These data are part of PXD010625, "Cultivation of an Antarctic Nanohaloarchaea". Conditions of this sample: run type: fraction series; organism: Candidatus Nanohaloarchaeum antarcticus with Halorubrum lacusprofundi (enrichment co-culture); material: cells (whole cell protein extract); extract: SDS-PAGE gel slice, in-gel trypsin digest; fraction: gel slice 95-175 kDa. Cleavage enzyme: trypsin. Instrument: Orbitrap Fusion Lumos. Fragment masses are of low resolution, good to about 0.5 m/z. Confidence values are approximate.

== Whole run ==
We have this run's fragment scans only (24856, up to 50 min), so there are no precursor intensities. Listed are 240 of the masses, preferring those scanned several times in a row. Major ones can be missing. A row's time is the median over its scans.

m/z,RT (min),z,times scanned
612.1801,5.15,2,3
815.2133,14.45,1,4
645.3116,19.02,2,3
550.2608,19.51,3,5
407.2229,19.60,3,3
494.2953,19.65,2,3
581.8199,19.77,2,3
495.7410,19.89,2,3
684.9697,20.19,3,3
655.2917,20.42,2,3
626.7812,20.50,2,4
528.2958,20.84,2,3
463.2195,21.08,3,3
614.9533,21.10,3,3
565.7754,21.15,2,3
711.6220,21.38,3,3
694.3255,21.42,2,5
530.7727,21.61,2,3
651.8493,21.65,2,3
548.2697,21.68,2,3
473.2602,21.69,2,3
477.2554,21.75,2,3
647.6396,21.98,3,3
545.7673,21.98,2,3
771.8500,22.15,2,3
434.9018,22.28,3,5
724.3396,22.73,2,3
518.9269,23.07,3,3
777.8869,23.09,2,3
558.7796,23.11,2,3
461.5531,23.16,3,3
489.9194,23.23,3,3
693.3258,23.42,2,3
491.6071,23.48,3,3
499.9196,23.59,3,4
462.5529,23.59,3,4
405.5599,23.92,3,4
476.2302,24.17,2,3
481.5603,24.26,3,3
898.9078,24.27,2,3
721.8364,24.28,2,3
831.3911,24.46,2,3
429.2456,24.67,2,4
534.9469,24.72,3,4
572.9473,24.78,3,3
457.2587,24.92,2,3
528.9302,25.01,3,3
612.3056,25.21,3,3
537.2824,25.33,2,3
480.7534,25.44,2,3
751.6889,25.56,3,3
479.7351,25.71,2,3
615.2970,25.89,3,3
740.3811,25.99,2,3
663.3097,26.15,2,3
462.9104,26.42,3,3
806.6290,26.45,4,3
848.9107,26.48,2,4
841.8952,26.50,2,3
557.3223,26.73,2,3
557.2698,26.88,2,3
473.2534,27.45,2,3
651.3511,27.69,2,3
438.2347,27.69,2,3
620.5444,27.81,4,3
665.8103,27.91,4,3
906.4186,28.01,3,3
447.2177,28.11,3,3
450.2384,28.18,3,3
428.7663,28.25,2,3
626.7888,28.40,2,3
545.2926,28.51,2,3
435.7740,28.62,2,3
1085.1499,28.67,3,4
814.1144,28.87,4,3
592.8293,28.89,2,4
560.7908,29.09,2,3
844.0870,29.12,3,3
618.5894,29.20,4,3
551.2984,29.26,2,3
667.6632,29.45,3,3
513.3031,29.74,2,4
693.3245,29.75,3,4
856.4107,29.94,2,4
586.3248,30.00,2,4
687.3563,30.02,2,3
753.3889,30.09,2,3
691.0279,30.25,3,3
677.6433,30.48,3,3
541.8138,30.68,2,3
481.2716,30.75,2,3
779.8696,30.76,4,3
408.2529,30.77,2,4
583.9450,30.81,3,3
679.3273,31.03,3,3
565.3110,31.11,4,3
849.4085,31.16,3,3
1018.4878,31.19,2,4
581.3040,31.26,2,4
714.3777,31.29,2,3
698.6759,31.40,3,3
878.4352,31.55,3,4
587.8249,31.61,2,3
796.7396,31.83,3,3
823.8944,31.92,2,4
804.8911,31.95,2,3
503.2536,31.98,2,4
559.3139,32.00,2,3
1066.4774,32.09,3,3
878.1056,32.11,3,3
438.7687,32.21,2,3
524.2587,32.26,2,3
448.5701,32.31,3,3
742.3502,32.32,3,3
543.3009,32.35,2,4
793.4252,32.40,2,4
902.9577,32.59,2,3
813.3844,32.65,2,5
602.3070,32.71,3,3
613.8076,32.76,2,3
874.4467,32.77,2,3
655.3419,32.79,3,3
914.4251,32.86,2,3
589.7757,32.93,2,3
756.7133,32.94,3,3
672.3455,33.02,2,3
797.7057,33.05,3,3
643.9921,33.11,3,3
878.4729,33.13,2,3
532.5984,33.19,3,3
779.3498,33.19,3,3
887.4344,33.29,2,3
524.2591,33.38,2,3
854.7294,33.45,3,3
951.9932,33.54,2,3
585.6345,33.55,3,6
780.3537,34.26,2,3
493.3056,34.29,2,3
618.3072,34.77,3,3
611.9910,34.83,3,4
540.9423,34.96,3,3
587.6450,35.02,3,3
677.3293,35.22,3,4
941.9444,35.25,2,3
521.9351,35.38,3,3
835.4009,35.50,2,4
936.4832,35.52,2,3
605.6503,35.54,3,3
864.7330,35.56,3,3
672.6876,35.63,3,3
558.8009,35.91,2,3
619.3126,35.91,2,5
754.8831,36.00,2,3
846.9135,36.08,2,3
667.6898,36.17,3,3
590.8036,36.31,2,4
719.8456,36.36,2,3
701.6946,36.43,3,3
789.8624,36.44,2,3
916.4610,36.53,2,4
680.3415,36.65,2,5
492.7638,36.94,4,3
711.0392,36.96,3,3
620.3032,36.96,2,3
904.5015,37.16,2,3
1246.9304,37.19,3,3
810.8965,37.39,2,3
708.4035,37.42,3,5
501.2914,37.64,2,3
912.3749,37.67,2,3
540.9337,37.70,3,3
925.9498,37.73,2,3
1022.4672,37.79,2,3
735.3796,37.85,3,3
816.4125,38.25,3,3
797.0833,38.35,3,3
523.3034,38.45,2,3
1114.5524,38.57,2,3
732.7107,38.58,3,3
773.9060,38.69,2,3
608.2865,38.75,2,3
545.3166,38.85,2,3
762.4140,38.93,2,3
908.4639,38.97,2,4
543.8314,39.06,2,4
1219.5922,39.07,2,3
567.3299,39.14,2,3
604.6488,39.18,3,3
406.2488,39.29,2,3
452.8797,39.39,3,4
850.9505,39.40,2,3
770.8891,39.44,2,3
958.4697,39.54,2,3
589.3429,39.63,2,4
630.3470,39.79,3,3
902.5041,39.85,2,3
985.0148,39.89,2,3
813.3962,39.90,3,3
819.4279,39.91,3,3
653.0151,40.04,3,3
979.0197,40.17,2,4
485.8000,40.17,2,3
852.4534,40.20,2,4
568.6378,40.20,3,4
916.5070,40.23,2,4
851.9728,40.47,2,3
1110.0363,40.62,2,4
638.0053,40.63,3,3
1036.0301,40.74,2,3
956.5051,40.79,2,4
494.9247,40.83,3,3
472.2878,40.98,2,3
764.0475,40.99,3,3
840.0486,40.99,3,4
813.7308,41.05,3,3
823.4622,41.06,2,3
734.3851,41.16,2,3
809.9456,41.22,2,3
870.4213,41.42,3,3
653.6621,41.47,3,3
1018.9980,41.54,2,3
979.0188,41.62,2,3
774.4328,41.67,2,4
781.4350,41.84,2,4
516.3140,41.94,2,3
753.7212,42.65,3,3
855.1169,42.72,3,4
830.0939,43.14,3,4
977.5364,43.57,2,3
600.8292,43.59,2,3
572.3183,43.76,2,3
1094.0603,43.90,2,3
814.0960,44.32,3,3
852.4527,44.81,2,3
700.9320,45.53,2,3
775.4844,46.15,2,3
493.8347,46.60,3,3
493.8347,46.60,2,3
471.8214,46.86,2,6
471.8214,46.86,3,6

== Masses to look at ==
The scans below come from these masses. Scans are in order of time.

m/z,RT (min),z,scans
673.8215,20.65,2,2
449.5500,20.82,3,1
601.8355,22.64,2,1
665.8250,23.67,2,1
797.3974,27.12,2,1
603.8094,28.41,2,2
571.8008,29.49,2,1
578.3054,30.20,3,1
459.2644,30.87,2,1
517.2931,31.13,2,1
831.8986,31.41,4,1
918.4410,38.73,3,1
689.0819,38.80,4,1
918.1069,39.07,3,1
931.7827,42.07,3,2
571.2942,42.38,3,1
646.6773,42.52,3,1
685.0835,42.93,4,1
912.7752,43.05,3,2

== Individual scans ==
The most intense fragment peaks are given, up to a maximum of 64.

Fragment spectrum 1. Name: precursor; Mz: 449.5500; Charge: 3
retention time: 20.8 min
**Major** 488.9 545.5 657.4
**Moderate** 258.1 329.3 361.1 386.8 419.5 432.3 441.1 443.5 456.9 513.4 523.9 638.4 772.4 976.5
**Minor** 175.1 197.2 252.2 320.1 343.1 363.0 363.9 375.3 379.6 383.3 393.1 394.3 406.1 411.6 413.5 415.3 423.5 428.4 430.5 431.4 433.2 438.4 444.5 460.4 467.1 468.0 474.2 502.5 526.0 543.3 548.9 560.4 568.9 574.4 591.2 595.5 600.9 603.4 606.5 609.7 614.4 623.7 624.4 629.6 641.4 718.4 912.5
Explained peaks: 175.1 y1 | 375.3 y3 | 560.4 y5 | 657.4 y6 | 329.3 y6^2+ | 772.4 y7 | 386.8 y7^2+ | 460.4 y8^2+ | 976.5 y9 | 488.9 y9^2+ | 545.5 y10^2+ | 609.7 y11^2+ | 638.4 y12^2+ | 258.1 b3 | 428.4 b5 | 394.3 b8^2+ | 543.3 y5-17 | 629.6 y12-18^2+ | 513.4 b11-18^2+
ID: AGEIGM[Oxidation]DPGKAER (confidence 99%)

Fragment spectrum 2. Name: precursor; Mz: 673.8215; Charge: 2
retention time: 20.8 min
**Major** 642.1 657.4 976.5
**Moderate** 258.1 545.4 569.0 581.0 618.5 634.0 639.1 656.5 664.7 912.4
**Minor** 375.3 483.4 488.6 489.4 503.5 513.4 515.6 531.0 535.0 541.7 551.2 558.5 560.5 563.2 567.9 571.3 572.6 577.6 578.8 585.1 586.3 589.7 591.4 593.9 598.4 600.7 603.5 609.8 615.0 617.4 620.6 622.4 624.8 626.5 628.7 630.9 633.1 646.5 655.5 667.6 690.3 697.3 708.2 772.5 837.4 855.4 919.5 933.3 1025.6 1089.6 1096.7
The same neutral mass as scan 1, in a different charge state and at about the same time. Recurring here: that scan's b3, y3, y5, y6, y7, y9, y10^2+ and y11^2+.
Explained peaks: 375.3 y3 | 503.5 y4 | 560.5 y5 | 657.4 y6 | 772.5 y7 | 919.5 y8 | 976.5 y9 | 1089.6 y10 | 545.4 y10^2+ | 609.8 y11^2+ | 258.1 b3 | 690.3 b7 | 1025.6 b11-18 | 664.7 precursor-18^2+
ID: AGEIGM[Oxidation]DPGKAER (confidence 99%)

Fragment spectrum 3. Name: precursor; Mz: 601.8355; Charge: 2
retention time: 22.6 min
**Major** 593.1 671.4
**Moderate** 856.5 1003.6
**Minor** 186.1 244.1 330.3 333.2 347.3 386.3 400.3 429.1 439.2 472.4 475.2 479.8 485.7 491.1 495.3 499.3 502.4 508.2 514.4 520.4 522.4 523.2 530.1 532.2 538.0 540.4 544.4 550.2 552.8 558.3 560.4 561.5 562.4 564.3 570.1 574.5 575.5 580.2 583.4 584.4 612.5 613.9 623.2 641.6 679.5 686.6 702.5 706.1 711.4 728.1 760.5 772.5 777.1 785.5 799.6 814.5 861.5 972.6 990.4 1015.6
Explained peaks: 475.2 y5 | 574.5 y6 | 671.4 y7 | 799.6 y8 | 856.5 y9 | 1003.6 y10 | 502.4 y10^2+ | 347.3 b3 | 532.2 b5 | 785.5 b8 | 330.3 b3-17 | 711.4 b7-17 | 593.1 precursor-18^2+ | 575.5 y6 isotope
ID: QAFGKPVGTAAR (confidence 99%)

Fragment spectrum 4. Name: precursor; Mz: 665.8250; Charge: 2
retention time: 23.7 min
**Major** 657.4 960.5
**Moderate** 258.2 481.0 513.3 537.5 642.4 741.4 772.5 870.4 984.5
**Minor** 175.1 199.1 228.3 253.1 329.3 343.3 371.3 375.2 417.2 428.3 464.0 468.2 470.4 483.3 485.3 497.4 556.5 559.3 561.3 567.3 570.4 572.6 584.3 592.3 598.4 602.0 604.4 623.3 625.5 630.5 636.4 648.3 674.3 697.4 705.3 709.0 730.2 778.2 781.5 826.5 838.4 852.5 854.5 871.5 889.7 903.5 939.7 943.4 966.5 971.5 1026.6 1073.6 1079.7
Compared with scan 1, this peptide measures about 15.99 Da lighter. The peaks in common include scan 1's b3, b5, y1, y3, y6, y6^2+ and y7. Shifted by that mass, divided by the ion's charge: that scan's y9 to 960.5, y9^2+ to 481.0, y10^2+ to 537.5, y11^2+ to 602.0, y12^2+ to 630.5.
Explained peaks: 175.1 y1 | 375.2 y3 | 657.4 y6 | 329.3 y6^2+ | 772.5 y7 | 903.5 y8 | 960.5 y9 | 481.0 y9^2+ | 1073.6 y10 | 537.5 y10^2+ | 602.0 y11^2+ | 630.5 y12^2+ | 258.2 b3 | 371.3 b4 | 428.3 b5 | 559.3 b6 | 674.3 b7 | 485.3 y4-18 | 943.4 y9-17 | 343.3 a4
ID: AGEIGMDPGKAER (confidence 99%)

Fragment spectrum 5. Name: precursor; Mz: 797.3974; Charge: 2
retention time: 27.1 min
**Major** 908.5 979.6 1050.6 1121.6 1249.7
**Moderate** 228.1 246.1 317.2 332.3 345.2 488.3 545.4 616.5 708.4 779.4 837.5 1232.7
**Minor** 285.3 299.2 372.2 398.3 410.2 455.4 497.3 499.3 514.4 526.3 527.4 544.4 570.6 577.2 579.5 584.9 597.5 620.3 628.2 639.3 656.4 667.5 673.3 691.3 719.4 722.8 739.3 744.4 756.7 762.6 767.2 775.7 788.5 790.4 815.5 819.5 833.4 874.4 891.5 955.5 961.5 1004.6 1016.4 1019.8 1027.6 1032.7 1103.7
Explained peaks: 332.3 y3 | 488.3 y5 | 545.4 y6 | 708.4 y7 | 837.5 y8 | 908.5 y9 | 979.6 y10 | 1050.6 y11 | 1121.6 y12 | 1249.7 y13 | 246.1 b3 | 345.2 b4 | 544.4 b6 | 691.3 y7-17 | 819.5 y8-18 | 410.2 y8-18^2+ | 891.5 y9-17 | 961.5 y10-18 | 1103.7 y12-18 | 1232.7 y13-17 | 616.5 y13-18^2+ | 228.1 b3-18 | 526.3 b6-18 | 597.5 b7-18 | 317.2 a4 | 527.4 y6-18 or b6-17 | 788.5 precursor-18^2+
ID: TSGVQAAAAEYGGVNAK (confidence 99%)

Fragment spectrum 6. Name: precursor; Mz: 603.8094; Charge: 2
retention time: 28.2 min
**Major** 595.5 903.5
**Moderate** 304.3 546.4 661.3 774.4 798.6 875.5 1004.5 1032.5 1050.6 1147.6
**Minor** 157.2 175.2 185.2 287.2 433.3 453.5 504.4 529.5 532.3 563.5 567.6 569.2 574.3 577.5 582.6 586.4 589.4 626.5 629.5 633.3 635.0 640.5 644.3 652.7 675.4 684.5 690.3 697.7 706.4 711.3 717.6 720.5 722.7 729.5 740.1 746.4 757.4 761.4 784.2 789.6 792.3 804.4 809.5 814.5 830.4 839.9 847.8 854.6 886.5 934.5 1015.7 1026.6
Explained peaks: 175.2 y1 | 546.4 y4 | 675.4 y5 | 903.5 y7 | 1050.6 y8 | 532.3 b4 | 661.3 b5 | 1032.5 b8 | 157.2 y1-18 | 644.3 b5-17 | 886.5 b7-17 | 746.4 a6 | 875.5 a7 | 1004.5 a8 | 304.3 b2 or y2 | 774.4 y6 or b6
ID: RFEVELEER (confidence 99%)

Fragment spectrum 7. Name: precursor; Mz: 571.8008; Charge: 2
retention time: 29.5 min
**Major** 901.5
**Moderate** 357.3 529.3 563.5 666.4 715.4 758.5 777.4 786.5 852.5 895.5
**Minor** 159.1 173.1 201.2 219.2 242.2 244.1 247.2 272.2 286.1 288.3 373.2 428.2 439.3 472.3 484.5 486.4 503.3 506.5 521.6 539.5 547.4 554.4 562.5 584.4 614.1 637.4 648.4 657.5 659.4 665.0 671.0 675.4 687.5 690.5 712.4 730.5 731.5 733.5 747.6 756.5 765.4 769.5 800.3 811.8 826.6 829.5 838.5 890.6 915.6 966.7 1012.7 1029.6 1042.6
Explained peaks: 272.2 y2 | 373.2 y3 | 472.3 y4 | 529.3 y5 | 715.4 y6 | 786.5 y7 | 901.5 y8 | 1029.6 y9 | 242.2 b2 | 357.3 b3 | 428.2 b4 | 769.5 y7-17 | 159.1 immonium W
ID: IQDAWGVTPR (confidence 99%)

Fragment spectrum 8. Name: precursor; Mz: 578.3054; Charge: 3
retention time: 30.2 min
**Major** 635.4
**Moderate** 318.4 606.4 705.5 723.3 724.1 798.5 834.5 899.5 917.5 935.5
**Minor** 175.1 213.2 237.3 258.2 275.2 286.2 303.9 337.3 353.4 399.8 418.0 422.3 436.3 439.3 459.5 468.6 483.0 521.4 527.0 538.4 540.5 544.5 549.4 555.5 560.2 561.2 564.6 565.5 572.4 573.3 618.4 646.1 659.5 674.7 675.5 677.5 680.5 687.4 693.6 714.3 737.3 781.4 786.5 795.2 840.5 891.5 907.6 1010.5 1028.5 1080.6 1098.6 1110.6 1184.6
Explained peaks: no ion series assigned
ID: unassigned

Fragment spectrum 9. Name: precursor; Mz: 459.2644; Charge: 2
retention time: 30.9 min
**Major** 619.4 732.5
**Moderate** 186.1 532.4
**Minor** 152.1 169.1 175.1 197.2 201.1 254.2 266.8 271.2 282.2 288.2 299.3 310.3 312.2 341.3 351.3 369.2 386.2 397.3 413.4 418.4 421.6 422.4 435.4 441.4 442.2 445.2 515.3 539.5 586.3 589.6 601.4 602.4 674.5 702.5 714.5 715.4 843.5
Explained peaks: 175.1 y1 | 288.2 y2 | 435.4 y3 | 532.4 y4 | 266.8 y4^2+ | 619.4 y5 | 310.3 y5^2+ | 732.5 y6 | 186.1 b2 | 299.3 b3 | 386.2 b4 | 515.3 y4-17 | 601.4 y5-18 | 714.5 y6-18 | 843.5 y7-17 | 169.1 b2-17
ID: GQISPFIR (confidence 99%)

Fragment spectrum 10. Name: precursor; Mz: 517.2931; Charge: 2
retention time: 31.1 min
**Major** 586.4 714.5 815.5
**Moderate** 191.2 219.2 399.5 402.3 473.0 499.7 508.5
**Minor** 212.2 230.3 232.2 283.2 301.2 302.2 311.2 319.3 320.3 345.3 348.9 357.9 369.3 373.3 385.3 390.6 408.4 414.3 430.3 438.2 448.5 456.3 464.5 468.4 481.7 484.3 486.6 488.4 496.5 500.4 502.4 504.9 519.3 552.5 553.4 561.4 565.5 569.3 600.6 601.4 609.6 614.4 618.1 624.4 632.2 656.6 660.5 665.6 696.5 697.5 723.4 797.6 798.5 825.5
Explained peaks: 232.2 y2 | 345.3 y3 | 402.3 y4 | 586.4 y6 | 714.5 y7 | 815.5 y8 | 408.4 y8^2+ | 219.2 b2 | 320.3 b3 | 519.3 b5 | 385.3 y4-17 | 697.5 y7-17 | 797.6 y8-18 | 798.5 y8-17 | 399.5 y8-18^2+ | 473.0 y9-18^2+ | 430.3 b4-18 | 502.4 b5-17 | 614.4 b6-18 | 191.2 a2 | 508.5 precursor-18^2+
ID: AFTQALGIGR (confidence 99%)

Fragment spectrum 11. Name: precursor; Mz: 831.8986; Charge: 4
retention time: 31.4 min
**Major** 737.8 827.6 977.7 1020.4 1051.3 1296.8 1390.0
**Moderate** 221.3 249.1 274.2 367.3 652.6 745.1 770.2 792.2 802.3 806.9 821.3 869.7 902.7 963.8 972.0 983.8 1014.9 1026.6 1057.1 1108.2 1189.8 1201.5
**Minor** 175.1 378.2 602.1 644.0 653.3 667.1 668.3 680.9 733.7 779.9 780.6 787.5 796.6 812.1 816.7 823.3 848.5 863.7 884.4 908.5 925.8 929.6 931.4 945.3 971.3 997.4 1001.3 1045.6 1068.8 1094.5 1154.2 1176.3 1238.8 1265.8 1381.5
Explained peaks: 175.1 y1 | 274.2 y4^2+ | 367.3 y6^2+ | 848.5 y7 | 667.1 y12^2+ | 779.9 y14^2+ | 802.3 y21^3+ | 869.7 y23^3+ | 249.1 b2 | 378.2 b3 | 1176.3 b10 | 884.4 b15^2+ | 997.4 b17^2+ | 1154.2 b20^2+ | 1189.8 b21^2+ | 1296.8 b23^2+ | 1390.0 b25^2+ | 1051.3 b28^3+ | 221.3 a2 | 827.6 precursor-18^4+
ID: TFEPEDSDRVFTSVRPESLNAVDADTRDR (confidence 99%)

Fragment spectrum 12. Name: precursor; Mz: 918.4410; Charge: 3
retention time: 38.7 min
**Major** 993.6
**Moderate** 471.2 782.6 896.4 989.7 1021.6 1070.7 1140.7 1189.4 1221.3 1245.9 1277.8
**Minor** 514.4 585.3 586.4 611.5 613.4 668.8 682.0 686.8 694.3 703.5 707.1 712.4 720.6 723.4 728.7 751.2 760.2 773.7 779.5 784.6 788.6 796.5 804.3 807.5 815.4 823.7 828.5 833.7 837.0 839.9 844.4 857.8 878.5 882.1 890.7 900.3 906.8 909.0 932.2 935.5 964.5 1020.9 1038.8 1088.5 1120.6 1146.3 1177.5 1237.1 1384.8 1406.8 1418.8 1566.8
Explained peaks: 471.2 y4 | 586.4 y5 | 782.6 y7 | 896.4 y8 | 993.6 y9 | 1140.7 y10 | 1406.8 y12 | 1566.8 y13 | 833.7 y14^2+ | 906.8 y15^2+ | 964.5 y16^2+ | 1020.9 y17^2+ | 1070.7 y18^2+ | 1221.3 y21^2+ | 514.4 b5 | 613.4 b6 | 712.4 b7 | 694.3 b7-18 | 585.3 a6 | 1177.5 y20^2+ or b21^2+ | 1277.8 y11 or y22^2+
ID: TPLSDVVLDM[Oxidation]VC[Carbamidomethyl]EHFPNPVDAQPR selected as M+1 (confidence 99%)

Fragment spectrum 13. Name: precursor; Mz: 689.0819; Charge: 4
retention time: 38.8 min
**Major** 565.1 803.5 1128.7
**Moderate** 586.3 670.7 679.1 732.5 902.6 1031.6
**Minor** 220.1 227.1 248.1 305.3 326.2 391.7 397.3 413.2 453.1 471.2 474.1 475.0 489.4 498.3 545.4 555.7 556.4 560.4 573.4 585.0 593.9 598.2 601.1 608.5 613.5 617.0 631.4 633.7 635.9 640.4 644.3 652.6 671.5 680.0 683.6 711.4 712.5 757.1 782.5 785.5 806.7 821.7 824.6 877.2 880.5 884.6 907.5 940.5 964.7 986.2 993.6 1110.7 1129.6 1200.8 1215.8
Explained peaks: 471.2 y4 | 586.3 y5 | 782.5 y7 | 391.7 y7^2+ | 993.6 y9 | 964.7 y16^2+ | 613.5 b6 | 712.5 b7 | 940.5 b9 | 880.5 b15^2+ | 986.2 b17^2+
ID: TPLSDVVLDM[Oxidation]VC[Carbamidomethyl]EHFPNPVDAQPR selected as M+1 (confidence 90%)

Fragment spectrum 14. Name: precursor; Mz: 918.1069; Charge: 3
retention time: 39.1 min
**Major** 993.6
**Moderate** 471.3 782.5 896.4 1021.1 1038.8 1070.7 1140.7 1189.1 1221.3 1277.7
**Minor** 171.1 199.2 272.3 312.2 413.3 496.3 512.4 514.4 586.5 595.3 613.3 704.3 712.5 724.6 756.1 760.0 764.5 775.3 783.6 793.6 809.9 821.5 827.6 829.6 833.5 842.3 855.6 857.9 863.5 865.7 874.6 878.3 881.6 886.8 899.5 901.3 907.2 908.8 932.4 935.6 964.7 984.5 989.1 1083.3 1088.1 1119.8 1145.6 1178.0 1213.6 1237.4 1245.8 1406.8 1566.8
Explained peaks: 272.3 y2 | 471.3 y4 | 782.5 y7 | 896.4 y8 | 993.6 y9 | 1140.7 y10 | 1277.7 y11 | 1406.8 y12 | 1566.8 y13 | 833.5 y14^2+ | 907.2 y15^2+ | 964.7 y16^2+ | 1021.1 y17^2+ | 1070.7 y18^2+ | 1178.0 y20^2+ | 1221.3 y21^2+ | 199.2 b2 | 312.2 b3 | 514.4 b5 | 613.3 b6 | 712.5 b7 | 764.5 y7-18 | 496.3 b5-18 | 595.3 b6-18 | 171.1 a2 | 783.6 y7 isotope
ID: TPLSDVVLDM[Oxidation]VC[Carbamidomethyl]EHFPNPVDAQPR (confidence 99%)

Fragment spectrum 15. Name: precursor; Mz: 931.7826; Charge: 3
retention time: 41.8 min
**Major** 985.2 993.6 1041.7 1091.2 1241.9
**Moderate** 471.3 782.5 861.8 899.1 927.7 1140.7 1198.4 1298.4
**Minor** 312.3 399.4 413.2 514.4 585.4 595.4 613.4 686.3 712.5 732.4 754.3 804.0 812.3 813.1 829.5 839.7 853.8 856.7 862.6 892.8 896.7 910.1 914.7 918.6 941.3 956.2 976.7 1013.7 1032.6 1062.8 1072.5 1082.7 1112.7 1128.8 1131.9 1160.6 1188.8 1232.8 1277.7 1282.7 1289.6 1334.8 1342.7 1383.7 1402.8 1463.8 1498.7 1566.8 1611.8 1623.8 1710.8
Explained peaks: 471.3 y4 | 782.5 y7 | 896.7 y8 | 993.6 y9 | 1334.8 y11 | 1463.8 y12 | 732.4 y12^2+ | 1623.8 y13 | 812.3 y13^2+ | 861.8 y14^2+ | 927.7 y15^2+ | 985.2 y16^2+ | 1041.7 y17^2+ | 1091.2 y18^2+ | 1198.4 y20^2+ | 1241.9 y21^2+ | 1298.4 y22^2+ | 312.3 b3 | 399.4 b4 | 514.4 b5 | 613.4 b6 | 712.5 b7 | 413.2 b8^2+ | 918.6 y15-18^2+ | 1032.6 y17-18^2+ | 1232.8 y21-18^2+ | 595.4 b6-18 | 1188.8 b21-18^2+ | 585.4 a6 | 1140.7 y10 or y19^2+
ID: TPLSDVVLDMVC[Carbamidomethyl]EH[Carbamidomethyl]FPNPVDAQPR (confidence 45%); or TPLSDVVLDMVC[Carbamidomethyl]E[Carbamidomethyl]HFPNPVDAQPR (confidence 30%)
Positional isomers that this scan does not fully resolve.

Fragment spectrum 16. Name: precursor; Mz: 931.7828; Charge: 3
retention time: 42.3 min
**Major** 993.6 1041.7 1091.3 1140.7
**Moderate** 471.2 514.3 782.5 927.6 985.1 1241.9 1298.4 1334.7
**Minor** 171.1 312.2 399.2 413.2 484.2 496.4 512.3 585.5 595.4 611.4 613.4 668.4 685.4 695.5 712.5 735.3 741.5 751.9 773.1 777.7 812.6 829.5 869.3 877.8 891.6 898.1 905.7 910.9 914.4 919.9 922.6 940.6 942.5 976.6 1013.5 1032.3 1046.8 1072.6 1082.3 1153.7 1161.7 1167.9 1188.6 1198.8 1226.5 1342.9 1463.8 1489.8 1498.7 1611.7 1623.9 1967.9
Relative to scan 14, this peptide measures about 41.03 Da heavier. Recurring here: scan 14's b3, b5, b6, b7, y4, y7, y9 and y10. Moved by the same mass, divided by the ion's charge: that scan's y15^2+ to 927.6, y16^2+ to 985.1, y17^2+ to 1041.7, y18^2+ to 1091.3, y21^2+ to 1241.9.
Explained peaks: 471.2 y4 | 685.4 y6 | 782.5 y7 | 993.6 y9 | 1140.7 y10 | 1334.7 y11 | 1463.8 y12 | 1623.9 y13 | 812.6 y13^2+ | 927.6 y15^2+ | 985.1 y16^2+ | 1041.7 y17^2+ | 1091.3 y18^2+ | 1241.9 y21^2+ | 1298.4 y22^2+ | 898.1 y23^3+ | 312.2 b3 | 399.2 b4 | 514.3 b5 | 613.4 b6 | 712.5 b7 | 940.6 b9 | 496.4 b5-18 | 595.4 b6-18 | 922.6 b9-18 | 1188.6 b21-18^2+ | 585.5 a6
ID: TPLSDVVLDMVC[Carbamidomethyl]EH[Carbamidomethyl]FPNPVDAQPR (confidence 70%)

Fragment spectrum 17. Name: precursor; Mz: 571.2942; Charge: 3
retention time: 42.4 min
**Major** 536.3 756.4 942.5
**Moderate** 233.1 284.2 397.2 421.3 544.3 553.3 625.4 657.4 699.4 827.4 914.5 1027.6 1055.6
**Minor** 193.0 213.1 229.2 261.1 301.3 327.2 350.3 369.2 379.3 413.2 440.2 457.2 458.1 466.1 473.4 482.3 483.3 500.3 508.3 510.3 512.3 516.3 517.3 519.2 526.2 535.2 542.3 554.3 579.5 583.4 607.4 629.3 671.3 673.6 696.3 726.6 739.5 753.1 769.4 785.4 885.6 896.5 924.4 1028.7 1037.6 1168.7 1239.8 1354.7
Explained peaks: 421.3 y3 | 536.3 y4 | 699.4 y5 | 350.3 y5^2+ | 756.4 y6 | 827.4 y7 | 942.5 y8 | 1055.6 y9 | 1168.7 y10 | 1239.8 y11 | 1354.7 y12 | 726.6 y13^2+ | 261.1 b2 | 544.3 b5 | 657.4 b6 | 885.6 b8 | 769.4 b14^2+ | 924.4 y8-18 | 526.2 b5-18 | 233.1 a2 | 516.3 a5 | 629.3 a6
ID: FLPDAILDAGYDFVR (confidence 99%)

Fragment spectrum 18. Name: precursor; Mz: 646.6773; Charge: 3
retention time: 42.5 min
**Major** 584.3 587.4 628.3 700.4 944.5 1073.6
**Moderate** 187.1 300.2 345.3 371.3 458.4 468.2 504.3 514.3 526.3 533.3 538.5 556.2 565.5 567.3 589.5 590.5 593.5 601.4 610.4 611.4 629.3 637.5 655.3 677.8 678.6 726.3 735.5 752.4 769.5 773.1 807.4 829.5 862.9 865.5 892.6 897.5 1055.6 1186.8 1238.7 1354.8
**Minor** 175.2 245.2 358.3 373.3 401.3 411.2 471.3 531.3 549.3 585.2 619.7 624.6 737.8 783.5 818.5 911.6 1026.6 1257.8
Explained peaks: 175.2 y1 | 345.3 y3 | 458.4 y4 | 587.4 y5 | 700.4 y6 | 829.5 y7 | 944.5 y8 | 1073.6 y9 | 1186.8 y10 | 1257.8 y11 | 1354.8 y12 | 677.8 y12^2+ | 187.1 b2 | 300.2 b3 | 371.3 b4 | 584.3 b6 | 752.4 b8 | 865.5 b9 | 1238.7 b12 | 1055.6 y9-18 | 567.3 b6-17 | 585.2 b6 isotope
ID: DALANVPAIEDEIELAVR (confidence 99%)

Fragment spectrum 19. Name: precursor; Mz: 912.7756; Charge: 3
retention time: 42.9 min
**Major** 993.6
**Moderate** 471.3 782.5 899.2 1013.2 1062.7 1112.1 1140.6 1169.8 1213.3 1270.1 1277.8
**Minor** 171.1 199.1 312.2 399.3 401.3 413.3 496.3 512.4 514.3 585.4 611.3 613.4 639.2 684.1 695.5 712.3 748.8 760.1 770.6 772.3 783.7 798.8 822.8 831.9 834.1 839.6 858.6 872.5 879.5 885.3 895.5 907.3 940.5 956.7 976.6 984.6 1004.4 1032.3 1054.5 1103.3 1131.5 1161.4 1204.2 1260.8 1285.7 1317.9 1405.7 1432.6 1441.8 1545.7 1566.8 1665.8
Compared with scan 14, the neutral mass is about 15.99 Da lighter. The peaks in common include that scan's b6, b7, y4, y7, y9, y10, y11 and y13. Moved by the same mass, divided by the ion's charge: scan 14's y15^2+ to 899.2, y16^2+ to 956.7, y17^2+ to 1013.2, y18^2+ to 1062.7, y20^2+ to 1169.8.
Explained peaks: 471.3 y4 | 782.5 y7 | 993.6 y9 | 1140.6 y10 | 1277.8 y11 | 1566.8 y13 | 1665.8 y14 | 899.2 y15^2+ | 956.7 y16^2+ | 1013.2 y17^2+ | 1062.7 y18^2+ | 1112.1 y19^2+ | 1169.8 y20^2+ | 1213.3 y21^2+ | 1270.1 y22^2+ | 199.1 b2 | 312.2 b3 | 399.3 b4 | 514.3 b5 | 613.4 b6 | 712.3 b7 | 940.5 b9 | 872.5 b15^2+ | 976.6 y9-17 | 1103.3 y19-18^2+ | 1204.2 y21-18^2+ | 496.3 b5-18 | 1441.8 b13-18 | 171.1 a2 | 879.5 y8-17 or y23^3+ | 783.7 y7 isotope
ID: TPLSDVVLDMVC[Carbamidomethyl]EHFPNPVDAQPR (confidence 99%)

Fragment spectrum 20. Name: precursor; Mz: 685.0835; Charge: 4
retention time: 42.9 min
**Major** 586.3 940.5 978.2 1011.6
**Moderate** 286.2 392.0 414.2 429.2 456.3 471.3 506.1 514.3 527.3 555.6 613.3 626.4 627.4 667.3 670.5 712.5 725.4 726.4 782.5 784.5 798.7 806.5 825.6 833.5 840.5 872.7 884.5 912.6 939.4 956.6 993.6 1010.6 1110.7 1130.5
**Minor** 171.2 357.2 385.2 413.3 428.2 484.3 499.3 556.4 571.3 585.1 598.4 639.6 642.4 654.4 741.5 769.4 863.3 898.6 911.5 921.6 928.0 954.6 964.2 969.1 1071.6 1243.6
Explained peaks: 471.3 y4 | 586.3 y5 | 782.5 y7 | 392.0 y7^2+ | 993.6 y9 | 639.6 y11^2+ | 833.5 y14^2+ | 956.6 y16^2+ | 514.3 b5 | 613.3 b6 | 712.5 b7 | 825.6 b8 | 940.5 b9 | 1071.6 b10 | 872.7 b15^2+ | 978.2 b17^2+ | 969.1 b17-18^2+ | 171.2 a2
ID: TPLSDVVLDMVC[Carbamidomethyl]EHFPNPVDAQPR selected as M+1 (confidence 98%)

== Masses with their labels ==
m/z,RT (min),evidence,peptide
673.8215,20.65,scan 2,AGEIGM[Oxidation]DPGKAER
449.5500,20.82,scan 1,AGEIGM[Oxidation]DPGKAER
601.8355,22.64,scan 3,QAFGKPVGTAAR
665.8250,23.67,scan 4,AGEIGMDPGKAER
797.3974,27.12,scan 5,TSGVQAAAAEYGGVNAK
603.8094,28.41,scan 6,RFEVELEER
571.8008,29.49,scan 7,IQDAWGVTPR
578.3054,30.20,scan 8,unassigned
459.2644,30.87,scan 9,GQISPFIR
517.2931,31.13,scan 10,AFTQALGIGR
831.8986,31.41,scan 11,TFEPEDSDRVFTSVRPESLNAVDADTRDR
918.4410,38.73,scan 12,TPLSDVVLDM[Oxidation]VC[Carbamidomethyl]EHFPNPVDAQPR selected as M+1
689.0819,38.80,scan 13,TPLSDVVLDM[Oxidation]VC[Carbamidomethyl]EHFPNPVDAQPR selected as M+1
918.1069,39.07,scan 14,TPLSDVVLDM[Oxidation]VC[Carbamidomethyl]EHFPNPVDAQPR
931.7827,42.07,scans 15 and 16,TPLSDVVLDMVC[Carbamidomethyl]EH[Carbamidomethyl]FPNPVDAQPR (uncertain)
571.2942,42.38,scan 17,FLPDAILDAGYDFVR
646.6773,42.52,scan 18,DALANVPAIEDEIELAVR
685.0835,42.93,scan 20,TPLSDVVLDMVC[Carbamidomethyl]EHFPNPVDAQPR selected as M+1
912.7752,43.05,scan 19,TPLSDVVLDMVC[Carbamidomethyl]EHFPNPVDAQPR